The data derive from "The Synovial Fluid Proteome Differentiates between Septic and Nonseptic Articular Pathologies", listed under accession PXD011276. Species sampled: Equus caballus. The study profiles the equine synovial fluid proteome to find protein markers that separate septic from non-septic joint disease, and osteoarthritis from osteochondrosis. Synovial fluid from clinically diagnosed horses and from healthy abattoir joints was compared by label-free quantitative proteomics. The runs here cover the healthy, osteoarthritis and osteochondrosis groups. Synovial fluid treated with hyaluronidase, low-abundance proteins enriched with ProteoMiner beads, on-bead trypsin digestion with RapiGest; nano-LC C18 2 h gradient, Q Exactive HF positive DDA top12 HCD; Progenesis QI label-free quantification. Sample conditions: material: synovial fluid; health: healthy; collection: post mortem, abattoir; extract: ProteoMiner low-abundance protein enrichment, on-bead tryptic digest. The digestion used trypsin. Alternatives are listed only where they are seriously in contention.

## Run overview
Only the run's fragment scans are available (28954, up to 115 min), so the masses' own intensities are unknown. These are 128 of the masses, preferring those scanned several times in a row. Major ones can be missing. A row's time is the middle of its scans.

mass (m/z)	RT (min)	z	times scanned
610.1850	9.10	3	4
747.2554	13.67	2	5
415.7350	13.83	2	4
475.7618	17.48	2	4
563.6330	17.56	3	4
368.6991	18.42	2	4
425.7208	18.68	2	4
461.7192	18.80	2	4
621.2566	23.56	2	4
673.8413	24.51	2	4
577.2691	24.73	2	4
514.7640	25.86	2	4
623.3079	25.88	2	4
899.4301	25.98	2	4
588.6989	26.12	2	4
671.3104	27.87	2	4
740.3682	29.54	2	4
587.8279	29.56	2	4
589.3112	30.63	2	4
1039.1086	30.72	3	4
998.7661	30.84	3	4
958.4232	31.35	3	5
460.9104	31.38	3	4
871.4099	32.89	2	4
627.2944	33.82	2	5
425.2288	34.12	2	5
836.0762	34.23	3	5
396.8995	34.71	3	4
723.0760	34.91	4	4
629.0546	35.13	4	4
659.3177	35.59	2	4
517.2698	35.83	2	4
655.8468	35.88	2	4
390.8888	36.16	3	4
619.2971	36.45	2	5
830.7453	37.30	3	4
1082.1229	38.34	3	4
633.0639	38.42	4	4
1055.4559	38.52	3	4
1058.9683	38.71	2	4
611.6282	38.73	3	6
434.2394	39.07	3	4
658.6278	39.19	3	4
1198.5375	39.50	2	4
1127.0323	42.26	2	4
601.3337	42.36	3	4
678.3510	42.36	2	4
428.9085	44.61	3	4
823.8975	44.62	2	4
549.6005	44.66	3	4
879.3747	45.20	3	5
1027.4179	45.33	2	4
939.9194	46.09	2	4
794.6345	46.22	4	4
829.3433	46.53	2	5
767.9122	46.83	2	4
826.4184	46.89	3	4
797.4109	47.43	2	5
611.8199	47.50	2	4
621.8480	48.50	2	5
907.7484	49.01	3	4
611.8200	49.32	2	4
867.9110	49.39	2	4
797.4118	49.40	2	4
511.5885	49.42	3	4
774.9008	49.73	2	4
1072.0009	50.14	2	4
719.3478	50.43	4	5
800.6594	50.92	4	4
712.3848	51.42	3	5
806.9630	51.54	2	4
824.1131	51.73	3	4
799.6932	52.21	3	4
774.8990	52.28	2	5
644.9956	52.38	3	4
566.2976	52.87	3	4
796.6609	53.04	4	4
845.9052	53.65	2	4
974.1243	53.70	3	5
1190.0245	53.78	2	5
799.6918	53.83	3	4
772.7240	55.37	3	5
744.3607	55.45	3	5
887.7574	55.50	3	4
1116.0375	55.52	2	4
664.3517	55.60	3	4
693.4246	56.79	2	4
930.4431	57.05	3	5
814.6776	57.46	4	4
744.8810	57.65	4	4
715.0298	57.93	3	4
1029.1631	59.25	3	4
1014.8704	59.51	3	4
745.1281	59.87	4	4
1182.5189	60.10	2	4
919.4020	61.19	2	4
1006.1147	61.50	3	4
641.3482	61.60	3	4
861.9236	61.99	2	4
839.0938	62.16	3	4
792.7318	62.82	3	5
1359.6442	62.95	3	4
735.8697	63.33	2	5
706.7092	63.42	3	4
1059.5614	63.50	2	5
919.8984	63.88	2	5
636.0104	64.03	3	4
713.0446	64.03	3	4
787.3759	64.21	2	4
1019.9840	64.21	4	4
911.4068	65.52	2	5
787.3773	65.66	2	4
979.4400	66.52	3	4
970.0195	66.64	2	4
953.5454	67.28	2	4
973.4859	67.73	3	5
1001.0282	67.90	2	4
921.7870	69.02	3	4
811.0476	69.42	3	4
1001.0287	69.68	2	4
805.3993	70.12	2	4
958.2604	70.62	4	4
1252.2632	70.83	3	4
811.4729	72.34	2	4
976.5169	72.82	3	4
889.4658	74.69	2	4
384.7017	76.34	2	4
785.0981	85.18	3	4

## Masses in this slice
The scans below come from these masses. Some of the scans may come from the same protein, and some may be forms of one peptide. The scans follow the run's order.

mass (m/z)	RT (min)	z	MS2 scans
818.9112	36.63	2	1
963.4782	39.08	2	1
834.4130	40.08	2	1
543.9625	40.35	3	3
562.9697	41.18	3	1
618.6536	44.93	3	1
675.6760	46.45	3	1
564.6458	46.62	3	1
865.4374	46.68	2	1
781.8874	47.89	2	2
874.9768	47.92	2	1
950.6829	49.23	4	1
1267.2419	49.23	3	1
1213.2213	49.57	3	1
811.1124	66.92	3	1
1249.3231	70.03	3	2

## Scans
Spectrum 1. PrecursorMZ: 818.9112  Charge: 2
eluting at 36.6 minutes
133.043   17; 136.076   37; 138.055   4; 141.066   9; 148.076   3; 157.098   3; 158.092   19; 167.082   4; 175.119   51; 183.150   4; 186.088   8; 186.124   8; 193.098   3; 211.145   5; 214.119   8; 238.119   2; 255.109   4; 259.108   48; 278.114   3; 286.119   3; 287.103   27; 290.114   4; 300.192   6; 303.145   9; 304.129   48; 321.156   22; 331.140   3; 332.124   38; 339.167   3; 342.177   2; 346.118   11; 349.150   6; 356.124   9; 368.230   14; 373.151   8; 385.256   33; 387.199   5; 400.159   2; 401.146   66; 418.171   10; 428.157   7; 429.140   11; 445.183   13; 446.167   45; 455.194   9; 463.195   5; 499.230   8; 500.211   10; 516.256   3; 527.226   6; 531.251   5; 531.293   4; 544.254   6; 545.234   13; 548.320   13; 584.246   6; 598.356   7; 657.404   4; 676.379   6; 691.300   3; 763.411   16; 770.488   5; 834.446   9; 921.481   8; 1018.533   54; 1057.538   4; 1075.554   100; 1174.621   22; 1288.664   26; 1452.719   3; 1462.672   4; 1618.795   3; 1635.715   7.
Ranking: no peptide assigned

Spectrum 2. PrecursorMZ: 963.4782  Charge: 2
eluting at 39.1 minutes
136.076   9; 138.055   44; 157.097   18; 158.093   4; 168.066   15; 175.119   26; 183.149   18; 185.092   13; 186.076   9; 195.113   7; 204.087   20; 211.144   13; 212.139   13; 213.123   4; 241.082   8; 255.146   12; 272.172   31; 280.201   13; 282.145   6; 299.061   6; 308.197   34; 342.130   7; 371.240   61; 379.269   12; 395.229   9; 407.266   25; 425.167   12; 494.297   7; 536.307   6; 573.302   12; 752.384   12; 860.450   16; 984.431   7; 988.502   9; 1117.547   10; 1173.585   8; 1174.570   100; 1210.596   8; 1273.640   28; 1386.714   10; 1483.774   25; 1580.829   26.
Ranking:
- EESPPLVGQ(+0.98)QSTVSDVPR, 0.95
From: Fibronectin (FN1, Q28377)
Explained peaks:
m/z 1174.570: y11
m/z 371.240: y3
m/z 308.197: internal-PPL
m/z 272.172: y2
m/z 1273.640: y12
m/z 175.119: y1
m/z 1580.829: y15
m/z 1483.774: y14
m/z 407.266: internal-PPLV
m/z 157.097: internal-VG
m/z 183.149: internal-PL-CO
m/z 860.450: y8
m/z 211.144: internal-PL
m/z 185.092: internal-SP
m/z 425.167: b4-H2O
m/z 255.146: y2-NH3
m/z 752.384: b7
m/z 573.302: y5
m/z 1117.547: y10
m/z 1386.714: y13
m/z 395.229: internal-SPPL
m/z 988.502: y9
m/z 241.082: b2-H2O
m/z 195.113: internal-PP
m/z 282.145: internal-SPP
m/z 158.093: y1-NH3

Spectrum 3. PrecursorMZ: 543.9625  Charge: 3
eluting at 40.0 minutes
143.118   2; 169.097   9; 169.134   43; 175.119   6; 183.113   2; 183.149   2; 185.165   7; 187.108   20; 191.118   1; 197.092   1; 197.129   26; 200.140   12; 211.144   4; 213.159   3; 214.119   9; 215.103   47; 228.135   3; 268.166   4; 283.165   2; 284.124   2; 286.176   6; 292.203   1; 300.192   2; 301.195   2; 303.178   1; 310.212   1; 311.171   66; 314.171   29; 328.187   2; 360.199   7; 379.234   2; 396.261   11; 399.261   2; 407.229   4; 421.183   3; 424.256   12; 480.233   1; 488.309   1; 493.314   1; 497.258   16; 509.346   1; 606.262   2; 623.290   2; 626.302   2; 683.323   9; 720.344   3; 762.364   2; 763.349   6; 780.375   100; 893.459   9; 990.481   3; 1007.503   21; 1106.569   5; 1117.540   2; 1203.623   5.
Ranking:
- VDVLPVNLPGEHGQR, 0.99
From: Fibronectin (FN1, Q28377)
Explained peaks:
m/z 780.375: y7
m/z 311.171: internal-PVN
m/z 215.103: b2
m/z 169.134: internal-PV-CO
m/z 314.171: b3
m/z 197.129: internal-PV
m/z 1007.503: y9
m/z 187.108: a2
m/z 497.258: y4
m/z 200.140: internal-NL-CO
m/z 424.256: internal-LPVN
m/z 893.459: y8
m/z 214.119: internal-VN
m/z 683.323: y6
m/z 360.199: y3
m/z 185.165: internal-VL-CO
m/z 175.119: y1
m/z 763.349: y7-NH3
m/z 286.176: a3
m/z 1106.569: y10
m/z 1203.623: y11
m/z 268.166: internal-LPG
m/z 211.144: internal-LP
m/z 228.135: internal-NL
m/z 213.159: internal-VL
m/z 421.183: internal-PGEH
m/z 990.481: y9-NH3
m/z 606.262: internal-PGEHGQ
m/z 762.364: y7-H2O
m/z 183.149: internal-LP-CO
m/z 284.124: internal-PGE
m/z 626.302: y5
m/z 328.187: internal-DVL
m/z 310.212: internal-VLP
m/z 480.233: y4-NH3
m/z 197.092: b2-H2O
m/z 303.178: y2

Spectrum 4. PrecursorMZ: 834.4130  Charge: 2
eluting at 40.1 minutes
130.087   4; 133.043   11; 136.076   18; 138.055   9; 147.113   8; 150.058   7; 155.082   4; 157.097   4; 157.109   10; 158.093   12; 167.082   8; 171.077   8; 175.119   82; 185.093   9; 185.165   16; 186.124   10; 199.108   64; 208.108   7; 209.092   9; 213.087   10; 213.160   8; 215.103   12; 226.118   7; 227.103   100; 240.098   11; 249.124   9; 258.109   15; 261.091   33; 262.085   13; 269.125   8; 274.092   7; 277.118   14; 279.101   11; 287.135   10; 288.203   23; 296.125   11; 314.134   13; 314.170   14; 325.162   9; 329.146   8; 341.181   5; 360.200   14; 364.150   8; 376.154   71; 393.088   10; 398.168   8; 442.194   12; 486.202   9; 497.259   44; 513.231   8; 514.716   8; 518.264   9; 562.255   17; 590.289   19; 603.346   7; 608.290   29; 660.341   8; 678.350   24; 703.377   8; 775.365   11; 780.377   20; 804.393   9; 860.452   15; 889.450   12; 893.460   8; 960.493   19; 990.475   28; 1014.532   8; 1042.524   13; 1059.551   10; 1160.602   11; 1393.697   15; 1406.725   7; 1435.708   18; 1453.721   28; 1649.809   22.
Ranking: no peptide assigned

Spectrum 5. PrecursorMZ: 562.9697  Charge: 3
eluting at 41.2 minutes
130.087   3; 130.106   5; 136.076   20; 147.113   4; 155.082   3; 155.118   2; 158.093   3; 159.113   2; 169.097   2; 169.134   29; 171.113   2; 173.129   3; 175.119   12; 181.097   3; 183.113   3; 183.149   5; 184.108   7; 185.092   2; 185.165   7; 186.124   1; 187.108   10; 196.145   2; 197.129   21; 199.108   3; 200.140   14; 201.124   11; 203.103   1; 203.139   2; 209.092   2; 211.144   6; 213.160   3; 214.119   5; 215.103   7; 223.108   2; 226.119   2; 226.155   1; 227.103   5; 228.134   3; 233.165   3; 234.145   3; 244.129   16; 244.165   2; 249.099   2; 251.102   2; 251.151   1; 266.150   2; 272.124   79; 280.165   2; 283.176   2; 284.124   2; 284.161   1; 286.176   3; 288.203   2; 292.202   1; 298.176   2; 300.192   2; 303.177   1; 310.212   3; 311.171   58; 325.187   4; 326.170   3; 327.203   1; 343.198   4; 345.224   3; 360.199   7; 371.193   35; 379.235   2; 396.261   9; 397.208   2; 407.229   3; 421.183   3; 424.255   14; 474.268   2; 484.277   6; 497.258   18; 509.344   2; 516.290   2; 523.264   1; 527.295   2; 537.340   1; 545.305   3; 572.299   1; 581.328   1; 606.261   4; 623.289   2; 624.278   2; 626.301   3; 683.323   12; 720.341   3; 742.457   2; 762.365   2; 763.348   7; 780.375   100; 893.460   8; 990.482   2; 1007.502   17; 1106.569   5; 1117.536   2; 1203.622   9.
Against scan 3, this peptide measures about 57.02 Da heavier. Shared peaks include scan 3's y4, y5, y6, y7, y8, y9, y10 and y11. Shifted by that mass: that scan's b2 to 272.124, b3 to 371.193.
Ranking:
- (+57.02)-VDVLPVNLPGEHGQR, 0.75
From: Fibronectin (FN1, Q28377), if the peptide is right
Explained peaks:
m/z 780.375: y7
m/z 272.124: b2
m/z 311.171: internal-PVN
m/z 371.193: b3
m/z 169.134: internal-PV-CO
m/z 197.129: internal-PV
m/z 497.258: y4
m/z 1007.502: y9
m/z 244.129: a2
m/z 200.140: internal-NL-CO
m/z 424.255: internal-LPVN
m/z 175.119: y1
m/z 683.323: y6
m/z 187.108: internal-DV-CO
m/z 1203.622: y11
m/z 893.460: y8
m/z 185.165: internal-VL-CO
m/z 360.199: y3
m/z 215.103: internal-DV
m/z 763.348: y7-NH3
m/z 484.277: b4
m/z 211.144: internal-LP
m/z 214.119: internal-VN
m/z 1106.569: y10
m/z 183.149: internal-LP-CO
m/z 606.261: internal-PGEHGQ
m/z 325.187: internal-NLP
m/z 343.198: a3
m/z 155.082: internal-PG
m/z 626.301: y5
m/z 228.134: internal-NL
m/z 213.160: internal-VL
m/z 158.093: y1-NH3
m/z 421.183: internal-PGEH
m/z 310.212: internal-VLP
m/z 990.482: y9-NH3
m/z 397.208: internal-LPGE
m/z 762.365: y7-H2O
m/z 284.124: internal-PGE
m/z 581.328: b5
m/z 186.124: internal-VN-CO
m/z 327.203: internal-VNL
m/z 303.177: y2

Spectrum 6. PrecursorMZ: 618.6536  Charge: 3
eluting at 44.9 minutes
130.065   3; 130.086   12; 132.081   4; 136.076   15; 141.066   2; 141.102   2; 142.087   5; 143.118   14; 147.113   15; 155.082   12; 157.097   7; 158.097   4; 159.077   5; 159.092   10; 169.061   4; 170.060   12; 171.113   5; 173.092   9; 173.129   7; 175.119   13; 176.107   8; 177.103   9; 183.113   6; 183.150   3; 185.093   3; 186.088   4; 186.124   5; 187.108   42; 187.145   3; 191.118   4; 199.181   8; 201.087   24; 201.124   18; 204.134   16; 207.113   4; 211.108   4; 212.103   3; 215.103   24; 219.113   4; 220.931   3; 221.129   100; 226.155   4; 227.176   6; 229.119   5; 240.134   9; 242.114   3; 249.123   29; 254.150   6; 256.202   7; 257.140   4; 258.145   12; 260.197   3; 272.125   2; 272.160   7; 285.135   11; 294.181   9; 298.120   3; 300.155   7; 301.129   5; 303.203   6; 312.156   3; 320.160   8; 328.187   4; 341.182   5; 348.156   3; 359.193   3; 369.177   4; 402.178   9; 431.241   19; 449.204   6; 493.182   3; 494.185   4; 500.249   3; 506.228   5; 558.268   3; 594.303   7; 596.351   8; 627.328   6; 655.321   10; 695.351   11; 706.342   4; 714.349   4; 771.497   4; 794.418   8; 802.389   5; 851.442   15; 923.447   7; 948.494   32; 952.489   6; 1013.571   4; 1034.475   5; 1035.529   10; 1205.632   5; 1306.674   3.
Ranking:
- TFAEVTGLSPGVTYHFK, 0.99
From: Fibronectin (FN1, Q28377)
Explained peaks:
m/z 221.129: a2
m/z 948.494: y8
m/z 249.123: b2
m/z 431.241: y3
m/z 136.076: Imm-Y
m/z 147.113: y1
m/z 851.442: y7
m/z 130.086: y1-NH3
m/z 258.145: internal-VTG
m/z 695.351: y5
m/z 655.321: internal-PGVTYH
m/z 1035.529: y9
m/z 294.181: y2
m/z 402.178: internal-TYH
m/z 240.134: internal-VTG-H2O
m/z 320.160: b3
m/z 794.418: y6
m/z 300.155: internal-AEV
m/z 594.303: y4
m/z 272.160: internal-TGL
m/z 254.150: internal-PGV
m/z 449.204: b4
m/z 341.182: internal-SPGV
m/z 1205.632: y11
m/z 706.342: b7
m/z 359.193: internal-TGLS
m/z 242.114: internal-SPG
m/z 1306.674: y12
m/z 348.156: internal-FAE

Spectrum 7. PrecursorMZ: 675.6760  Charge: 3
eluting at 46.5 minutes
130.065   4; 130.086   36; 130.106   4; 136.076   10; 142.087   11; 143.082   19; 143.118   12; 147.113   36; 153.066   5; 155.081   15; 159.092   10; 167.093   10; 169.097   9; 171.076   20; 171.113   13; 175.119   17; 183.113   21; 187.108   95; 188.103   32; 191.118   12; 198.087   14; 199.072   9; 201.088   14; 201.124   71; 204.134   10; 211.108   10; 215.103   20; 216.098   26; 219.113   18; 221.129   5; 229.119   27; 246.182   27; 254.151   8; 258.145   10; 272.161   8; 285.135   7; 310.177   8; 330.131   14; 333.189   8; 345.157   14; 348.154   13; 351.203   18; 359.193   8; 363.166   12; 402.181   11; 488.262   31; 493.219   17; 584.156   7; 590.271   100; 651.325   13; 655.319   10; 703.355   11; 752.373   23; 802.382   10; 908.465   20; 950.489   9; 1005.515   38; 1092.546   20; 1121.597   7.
Ranking:
- NTFAEVTGLSPGVTYHFK(+57.02), 0.55
- NTFAEVTGLSPGVTYH(+57.02)FK, 0.10
From: Fibronectin (FN1, Q28377), if the peptide is right
Explained peaks (best match):
m/z 187.108: y1-NH3
m/z 1005.515: y8
m/z 188.103: a2
m/z 488.262: y3
m/z 216.098: b2
m/z 752.373: y5
m/z 1092.546: y9
m/z 908.465: y7
m/z 351.203: y2
m/z 345.157: b3-H2O
m/z 198.087: b2-H2O
m/z 348.154: internal-FAE
m/z 651.325: y4
m/z 363.166: b3
m/z 136.076: Imm-Y
m/z 258.145: internal-VTG
m/z 655.319: internal-PGVTYH
m/z 204.134: y1
m/z 199.072: b2-NH3
m/z 359.193: internal-TGLS
m/z 254.151: internal-PGV
m/z 272.161: internal-TGL

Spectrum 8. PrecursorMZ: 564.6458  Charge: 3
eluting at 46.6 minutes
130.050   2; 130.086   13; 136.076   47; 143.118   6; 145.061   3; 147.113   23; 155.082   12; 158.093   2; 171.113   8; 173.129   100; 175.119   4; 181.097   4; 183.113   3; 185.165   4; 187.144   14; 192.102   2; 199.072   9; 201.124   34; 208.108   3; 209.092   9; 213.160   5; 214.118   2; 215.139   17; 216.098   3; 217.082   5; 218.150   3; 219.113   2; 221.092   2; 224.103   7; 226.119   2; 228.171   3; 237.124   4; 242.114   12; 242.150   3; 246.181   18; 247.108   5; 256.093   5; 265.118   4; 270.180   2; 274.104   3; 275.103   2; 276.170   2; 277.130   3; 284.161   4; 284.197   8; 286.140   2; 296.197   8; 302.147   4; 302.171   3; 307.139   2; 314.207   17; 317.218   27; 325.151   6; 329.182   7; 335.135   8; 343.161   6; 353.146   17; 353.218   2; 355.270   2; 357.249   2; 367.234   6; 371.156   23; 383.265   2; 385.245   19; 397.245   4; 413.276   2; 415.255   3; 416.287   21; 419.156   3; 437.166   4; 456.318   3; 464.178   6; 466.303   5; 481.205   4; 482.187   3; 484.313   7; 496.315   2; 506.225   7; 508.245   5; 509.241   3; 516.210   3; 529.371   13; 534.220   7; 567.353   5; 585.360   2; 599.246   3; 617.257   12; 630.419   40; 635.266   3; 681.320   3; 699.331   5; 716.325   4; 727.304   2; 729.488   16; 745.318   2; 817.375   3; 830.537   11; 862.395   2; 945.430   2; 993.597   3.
Ranking:
- SLQPGSEYTVTLVAVK, 0.99
From: Fibronectin (FN1, Q28377)
Explained peaks:
m/z 173.129: a2
m/z 136.076: Imm-Y
m/z 630.419: y6
m/z 201.124: b2
m/z 317.218: y3
m/z 371.156: internal-PGSE
m/z 147.113: y1
m/z 416.287: y4
m/z 385.245: internal-TLVA
m/z 246.181: y2
m/z 215.139: internal-TL
m/z 314.207: internal-VTL
m/z 729.488: y7
m/z 187.144: internal-TL-CO
m/z 529.371: y5
m/z 130.086: y1-NH3
m/z 155.082: internal-PG
m/z 242.114: internal-PGS
m/z 830.537: y8
m/z 199.072: internal-SE-H2O
m/z 296.197: internal-VTL-H2O
m/z 171.113: internal-VA
m/z 284.197: internal-LVA
m/z 329.182: b3
m/z 534.220: internal-PGSEY
m/z 224.103: internal-PGS-H2O
m/z 143.118: internal-VA-CO
m/z 699.331: b7
m/z 213.160: internal-LV
m/z 256.093: internal-GSE-H2O
m/z 247.108: internal-YT-H2O
m/z 217.082: internal-SE
m/z 185.165: internal-LV-CO
m/z 237.124: internal-YT-CO
m/z 284.161: internal-TVT-H2O
m/z 265.118: internal-YT
m/z 437.166: internal-GSEY
m/z 183.113: b2-H2O
m/z 302.171: internal-TVT
m/z 415.255: internal-TVTL
m/z 993.597: y9
m/z 635.266: internal-PGSEYT
m/z 242.150: internal-LQ
m/z 228.171: y2-H2O
m/z 681.320: b7-H2O
m/z 145.061: internal-GS
m/z 274.104: internal-GSE
m/z 862.395: b8
m/z 270.180: internal-VAV
m/z 413.276: internal-VTLV
m/z 226.119: internal-QP
m/z 945.430: b9-H2O
m/z 383.265: internal-LVAV

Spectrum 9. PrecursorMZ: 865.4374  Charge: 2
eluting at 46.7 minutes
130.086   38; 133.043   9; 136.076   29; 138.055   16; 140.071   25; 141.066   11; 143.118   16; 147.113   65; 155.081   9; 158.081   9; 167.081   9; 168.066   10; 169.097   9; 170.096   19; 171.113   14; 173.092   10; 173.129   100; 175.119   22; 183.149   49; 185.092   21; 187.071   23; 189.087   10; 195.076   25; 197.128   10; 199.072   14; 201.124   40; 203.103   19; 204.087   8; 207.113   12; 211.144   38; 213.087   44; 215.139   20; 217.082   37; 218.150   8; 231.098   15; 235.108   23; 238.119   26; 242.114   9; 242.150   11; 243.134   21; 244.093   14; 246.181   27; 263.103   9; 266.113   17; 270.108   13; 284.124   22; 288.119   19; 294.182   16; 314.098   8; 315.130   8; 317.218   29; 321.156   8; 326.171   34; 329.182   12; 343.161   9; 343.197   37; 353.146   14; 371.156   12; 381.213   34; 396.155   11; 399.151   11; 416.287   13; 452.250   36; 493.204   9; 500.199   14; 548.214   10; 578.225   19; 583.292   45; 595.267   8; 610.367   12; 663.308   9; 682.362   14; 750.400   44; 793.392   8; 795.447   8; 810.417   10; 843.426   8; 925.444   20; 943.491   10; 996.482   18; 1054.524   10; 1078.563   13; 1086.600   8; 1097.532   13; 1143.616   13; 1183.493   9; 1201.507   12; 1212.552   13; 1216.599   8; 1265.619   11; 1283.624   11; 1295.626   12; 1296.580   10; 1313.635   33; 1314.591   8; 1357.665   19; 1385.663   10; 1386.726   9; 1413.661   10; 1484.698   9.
Ranking:
- SLQPGSEYTVTLVAVK, carrying a calcium ion in place of two protons (+37.947 Da) at an undetermined site, 0.40
From: Fibronectin (FN1, Q28377), if the peptide is right
Explained peaks:
m/z 173.129: a2
m/z 147.113: y1
m/z 201.124: b2
m/z 130.086: y1-NH3
m/z 136.076: Imm-Y
m/z 317.218: y3
m/z 246.181: y2
m/z 416.287: y4
m/z 1201.507: b11
m/z 329.182: b3
m/z 1385.663: a13
m/z 1296.580: b12-H2O
m/z 1413.661: b13
m/z 1183.493: b11-H2O
m/z 1484.698: b14
m/z 242.114: internal-PGS
m/z 1314.591: b12

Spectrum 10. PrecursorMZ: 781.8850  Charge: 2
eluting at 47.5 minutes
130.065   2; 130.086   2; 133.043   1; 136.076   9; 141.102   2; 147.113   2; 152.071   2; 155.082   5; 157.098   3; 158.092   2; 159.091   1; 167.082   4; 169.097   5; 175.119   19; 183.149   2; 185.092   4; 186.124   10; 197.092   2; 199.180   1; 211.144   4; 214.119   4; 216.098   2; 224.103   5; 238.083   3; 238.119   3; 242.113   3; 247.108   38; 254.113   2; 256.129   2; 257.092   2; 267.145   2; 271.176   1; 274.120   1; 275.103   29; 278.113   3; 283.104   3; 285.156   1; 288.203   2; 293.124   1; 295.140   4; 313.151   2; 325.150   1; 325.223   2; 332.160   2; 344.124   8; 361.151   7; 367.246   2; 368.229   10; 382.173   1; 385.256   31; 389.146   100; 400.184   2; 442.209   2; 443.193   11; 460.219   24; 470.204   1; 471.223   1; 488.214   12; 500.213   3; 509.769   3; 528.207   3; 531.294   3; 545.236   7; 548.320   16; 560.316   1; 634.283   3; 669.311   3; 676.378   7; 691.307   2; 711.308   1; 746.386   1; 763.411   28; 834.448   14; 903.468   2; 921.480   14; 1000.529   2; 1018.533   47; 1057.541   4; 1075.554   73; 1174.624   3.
Ranking:
- (-17.03)-QYNVGPSASQYPLR, 0.99
From: Fibronectin (FN1, Q28377)
Explained peaks:
m/z 389.146: b3
m/z 1075.554: y10
m/z 1018.533: y9
m/z 247.108: a2
m/z 385.256: y3
m/z 275.103: b2
m/z 763.411: y6
m/z 460.219: a4
m/z 175.119: y1
m/z 548.320: y4
m/z 834.448: y7
m/z 921.480: y8
m/z 488.214: b4
m/z 186.124: internal-NV-CO
m/z 368.229: y3-NH3
m/z 136.076: Imm-Y
m/z 545.236: b5
m/z 676.378: y5
m/z 361.151: a3
m/z 224.103: internal-GPS-H2O
m/z 155.082: internal-GP
m/z 214.119: internal-NV
m/z 185.092: internal-PS
m/z 1057.541: y10-H2O
m/z 167.082: internal-PS-H2O
m/z 211.144: internal-PL
m/z 157.098: internal-VG
m/z 242.113: internal-GPS
m/z 531.294: y4-NH3
m/z 528.207: b5-NH3
m/z 238.119: internal-PSA-H2O
m/z 509.769: y9++
m/z 634.283: internal-PSASQY
m/z 278.113: internal-YN
m/z 1174.624: y11
m/z 1000.529: y9-H2O
m/z 183.149: internal-PL-CO
m/z 158.092: y1-NH3
m/z 288.203: y2
m/z 313.151: internal-GPSA
m/z 903.468: y8-H2O
m/z 256.129: internal-PSA
m/z 216.098: internal-SQ
m/z 367.246: y3-H2O
m/z 257.092: b2-H2O
m/z 711.308: b7-H2O
m/z 470.204: b4-H2O
m/z 271.176: y2-NH3
m/z 746.386: y6-NH3
m/z 471.223: internal-PSASQ

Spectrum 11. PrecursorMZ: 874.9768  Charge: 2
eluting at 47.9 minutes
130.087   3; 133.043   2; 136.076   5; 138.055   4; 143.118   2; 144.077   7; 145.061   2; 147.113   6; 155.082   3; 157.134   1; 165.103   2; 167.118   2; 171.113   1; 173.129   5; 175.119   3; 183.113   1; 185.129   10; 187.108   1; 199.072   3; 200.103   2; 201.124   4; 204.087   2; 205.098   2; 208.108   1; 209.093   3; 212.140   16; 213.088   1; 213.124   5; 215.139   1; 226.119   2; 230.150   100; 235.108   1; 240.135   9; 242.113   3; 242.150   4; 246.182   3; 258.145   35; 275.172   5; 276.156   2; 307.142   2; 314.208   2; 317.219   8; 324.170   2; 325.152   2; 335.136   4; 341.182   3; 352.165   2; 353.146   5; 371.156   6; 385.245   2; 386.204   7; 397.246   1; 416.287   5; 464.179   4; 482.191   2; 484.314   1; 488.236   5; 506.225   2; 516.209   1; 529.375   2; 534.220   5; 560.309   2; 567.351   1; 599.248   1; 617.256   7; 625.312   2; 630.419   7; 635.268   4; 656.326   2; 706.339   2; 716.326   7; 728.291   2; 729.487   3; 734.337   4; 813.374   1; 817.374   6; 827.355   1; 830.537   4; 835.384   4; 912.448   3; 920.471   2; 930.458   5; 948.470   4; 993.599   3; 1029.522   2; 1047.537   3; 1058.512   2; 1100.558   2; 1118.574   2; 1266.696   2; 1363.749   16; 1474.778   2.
Against scan 8, this peptide measures about 57.02 Da heavier. Shared peaks include that scan's y2, y3, y4, y5, y6, y7, y8 and y9. Moved by the same mass: that scan's b2 to 258.145, b3 to 386.204.
Ranking:
- (+57.02)-SLQPGSEYTVTLVAVK, 0.90
From: Fibronectin (FN1, Q28377)
Explained peaks:
m/z 230.150: a2
m/z 258.145: b2
m/z 1363.749: y13
m/z 240.135: b2-H2O
m/z 317.219: y3
m/z 386.204: b3
m/z 630.419: y6
m/z 371.156: internal-PGSE
m/z 147.113: y1
m/z 173.129: internal-TV-CO
m/z 534.220: internal-PGSEY
m/z 136.076: Imm-Y
m/z 416.287: y4
m/z 201.124: internal-TV
m/z 830.537: y8
m/z 242.150: internal-LQ
m/z 635.268: internal-PGSEYT
m/z 130.087: y1-NH3
m/z 246.182: y2
m/z 993.599: y9
m/z 729.487: y7
m/z 155.082: internal-PG
m/z 242.113: internal-PGS
m/z 529.375: y5
m/z 1266.696: y12
m/z 385.245: internal-TLVA
m/z 226.119: internal-QP
m/z 145.061: b1
m/z 143.118: internal-VA-CO
m/z 314.208: internal-VTL
m/z 1474.778: y14-NH3
m/z 171.113: internal-VA
m/z 215.139: internal-TL
m/z 183.113: internal-TV-H2O

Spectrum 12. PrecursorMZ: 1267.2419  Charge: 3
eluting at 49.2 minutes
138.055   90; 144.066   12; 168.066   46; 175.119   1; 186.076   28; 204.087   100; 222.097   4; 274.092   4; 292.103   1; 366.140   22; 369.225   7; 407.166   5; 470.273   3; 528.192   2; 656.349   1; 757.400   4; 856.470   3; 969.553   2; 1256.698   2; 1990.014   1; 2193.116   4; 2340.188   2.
Ranking:
- FINETESTVIVTWTPPR, glycosylated (about 1810 Da of glycan, composition uncertain), 0.90
From: Fibronectin (FN1, Q28377)
Explained peaks:
m/z 204.087: oxonium HexNAc
m/z 138.055: oxonium HexNAc fragment
m/z 168.066: oxonium HexNAc-2H2O
m/z 186.076: oxonium HexNAc-H2O
m/z 366.140: oxonium HexHexNAc
m/z 144.066: oxonium HexNAc fragment
m/z 369.225: y3
m/z 757.400: y6
m/z 2193.116: Y1
m/z 470.273: y4
m/z 856.470: y7
m/z 969.553: y8
m/z 528.192: oxonium Hex2HexNAc
m/z 1256.698: y11
m/z 175.119: y1
m/z 1990.014: Y0
m/z 656.349: y5

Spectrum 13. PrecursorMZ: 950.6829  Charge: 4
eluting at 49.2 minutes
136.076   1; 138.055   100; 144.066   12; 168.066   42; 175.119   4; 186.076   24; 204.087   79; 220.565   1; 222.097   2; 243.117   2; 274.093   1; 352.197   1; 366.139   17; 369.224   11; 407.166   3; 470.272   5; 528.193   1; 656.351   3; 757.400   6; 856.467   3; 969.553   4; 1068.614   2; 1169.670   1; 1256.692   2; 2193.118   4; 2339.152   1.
Ranking:
- FIN(+1809.67)ETESTVIVTWTPPR, 0.90
From: Fibronectin (FN1, Q28377)
Explained peaks:
m/z 138.055: oxonium HexNAc fragment
m/z 204.087: oxonium HexNAc
m/z 168.066: oxonium HexNAc-2H2O
m/z 186.076: oxonium HexNAc-H2O
m/z 366.139: oxonium HexHexNAc
m/z 144.066: oxonium HexNAc fragment
m/z 369.224: y3
m/z 757.400: y6
m/z 470.272: y4
m/z 969.553: y8
m/z 175.119: y1
m/z 2193.118: Y1
m/z 856.467: y7
m/z 656.351: y5
m/z 1256.692: y11
m/z 1068.614: y9
m/z 528.193: oxonium Hex2HexNAc
m/z 1169.670: y10
m/z 352.197: y3-NH3
m/z 2339.152: Y1+Fuc

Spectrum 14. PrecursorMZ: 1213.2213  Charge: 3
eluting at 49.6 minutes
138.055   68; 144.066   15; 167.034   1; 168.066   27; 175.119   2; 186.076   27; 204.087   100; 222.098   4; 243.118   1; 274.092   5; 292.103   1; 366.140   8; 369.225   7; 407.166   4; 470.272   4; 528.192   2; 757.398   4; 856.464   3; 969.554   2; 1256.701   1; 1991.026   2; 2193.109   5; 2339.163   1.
Ranking:
- FINETESTVIVTWTPPR, glycosylated (about 1648 Da of glycan, composition uncertain), 0.90
From: Fibronectin (FN1, Q28377)
Explained peaks:
m/z 204.087: oxonium HexNAc
m/z 138.055: oxonium HexNAc fragment
m/z 168.066: oxonium HexNAc-2H2O
m/z 186.076: oxonium HexNAc-H2O
m/z 144.066: oxonium HexNAc fragment
m/z 366.140: oxonium HexHexNAc
m/z 369.225: y3
m/z 2193.109: Y1
m/z 470.272: y4
m/z 757.398: y6
m/z 856.464: y7
m/z 175.119: y1
m/z 969.554: y8
m/z 528.192: oxonium Hex2HexNAc
m/z 2339.163: Y1+Fuc
m/z 1256.701: y11

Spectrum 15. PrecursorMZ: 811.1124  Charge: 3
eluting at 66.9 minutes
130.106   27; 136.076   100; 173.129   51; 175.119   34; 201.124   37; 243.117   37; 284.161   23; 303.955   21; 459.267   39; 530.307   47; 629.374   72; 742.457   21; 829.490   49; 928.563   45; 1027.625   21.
Ranking:
- SITLTNLNPGTEYVVSIVALNGR, 0.90
From: Fibronectin (FN1, Q28377)
Explained peaks:
m/z 136.076: Imm-Y
m/z 629.374: y6
m/z 173.129: a2
m/z 829.490: y8
m/z 530.307: y5
m/z 928.563: y9
m/z 459.267: y4
m/z 201.124: b2
m/z 175.119: y1
m/z 284.161: b3-H2O
m/z 1027.625: y10
m/z 742.457: y7

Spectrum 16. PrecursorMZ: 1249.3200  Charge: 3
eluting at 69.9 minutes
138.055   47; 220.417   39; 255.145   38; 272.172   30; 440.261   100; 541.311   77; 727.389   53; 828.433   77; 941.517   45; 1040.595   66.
Ranking:
- ATGVFTTLQSPGSIPPYNTEVTETTIVITWTPAPR, 0.60
From: Fibronectin (FN1, Q28377), if the peptide is right
Explained peaks:
m/z 440.261: y4
m/z 541.311: y5
m/z 828.433: y7
m/z 1040.595: y9
m/z 727.389: y6
m/z 941.517: y8
m/z 255.145: y2-NH3
m/z 272.172: y2

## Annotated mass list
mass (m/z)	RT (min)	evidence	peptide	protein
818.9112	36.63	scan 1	not assigned	-
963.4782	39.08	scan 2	EESPPLVGQ(+0.98)QSTVSDVPR	FN1
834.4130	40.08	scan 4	not assigned	-
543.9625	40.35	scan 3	VDVLPVNLPGEHGQR	FN1
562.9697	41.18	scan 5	(+57.02)-VDVLPVNLPGEHGQR (uncertain)	FN1, if the peptide is right
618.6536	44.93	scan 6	TFAEVTGLSPGVTYHFK	FN1
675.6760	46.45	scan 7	NTFAEVTGLSPGVTYHFK(+57.02) (uncertain)	FN1, if the peptide is right
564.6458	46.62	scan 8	SLQPGSEYTVTLVAVK	FN1
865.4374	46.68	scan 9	SLQPGSEYTVTLVAVK with a calcium ion in place of two protons (+37.947 Da) (unlocalised) (only a guess)	FN1, if the peptide is right
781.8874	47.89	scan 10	(-17.03)-QYNVGPSASQYPLR	FN1
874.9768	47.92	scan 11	(+57.02)-SLQPGSEYTVTLVAVK	FN1
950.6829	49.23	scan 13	FIN(+1809.67)ETESTVIVTWTPPR	FN1
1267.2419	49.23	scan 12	FINETESTVIVTWTPPR carrying about 1810 Da of N-glycan of unsettled composition	FN1
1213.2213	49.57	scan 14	FINETESTVIVTWTPPR carrying about 1648 Da of N-glycan of unsettled composition	FN1
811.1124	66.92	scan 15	SITLTNLNPGTEYVVSIVALNGR	FN1
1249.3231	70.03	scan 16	ATGVFTTLQSPGSIPPYNTEVTETTIVITWTPAPR (uncertain)	FN1, if the peptide is right

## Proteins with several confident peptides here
- Scans 2, 3, 6, 8, 10, 11, 12, 13, 14 and 15: 7 peptides of Fibronectin (FN1, Q28377). These scans cover residues 939-953, 960-976, 1005-1021, 1041-1070 and 1503-1543 of its 2477 residues. Scans 5, 7, 9 and 16 may belong here too.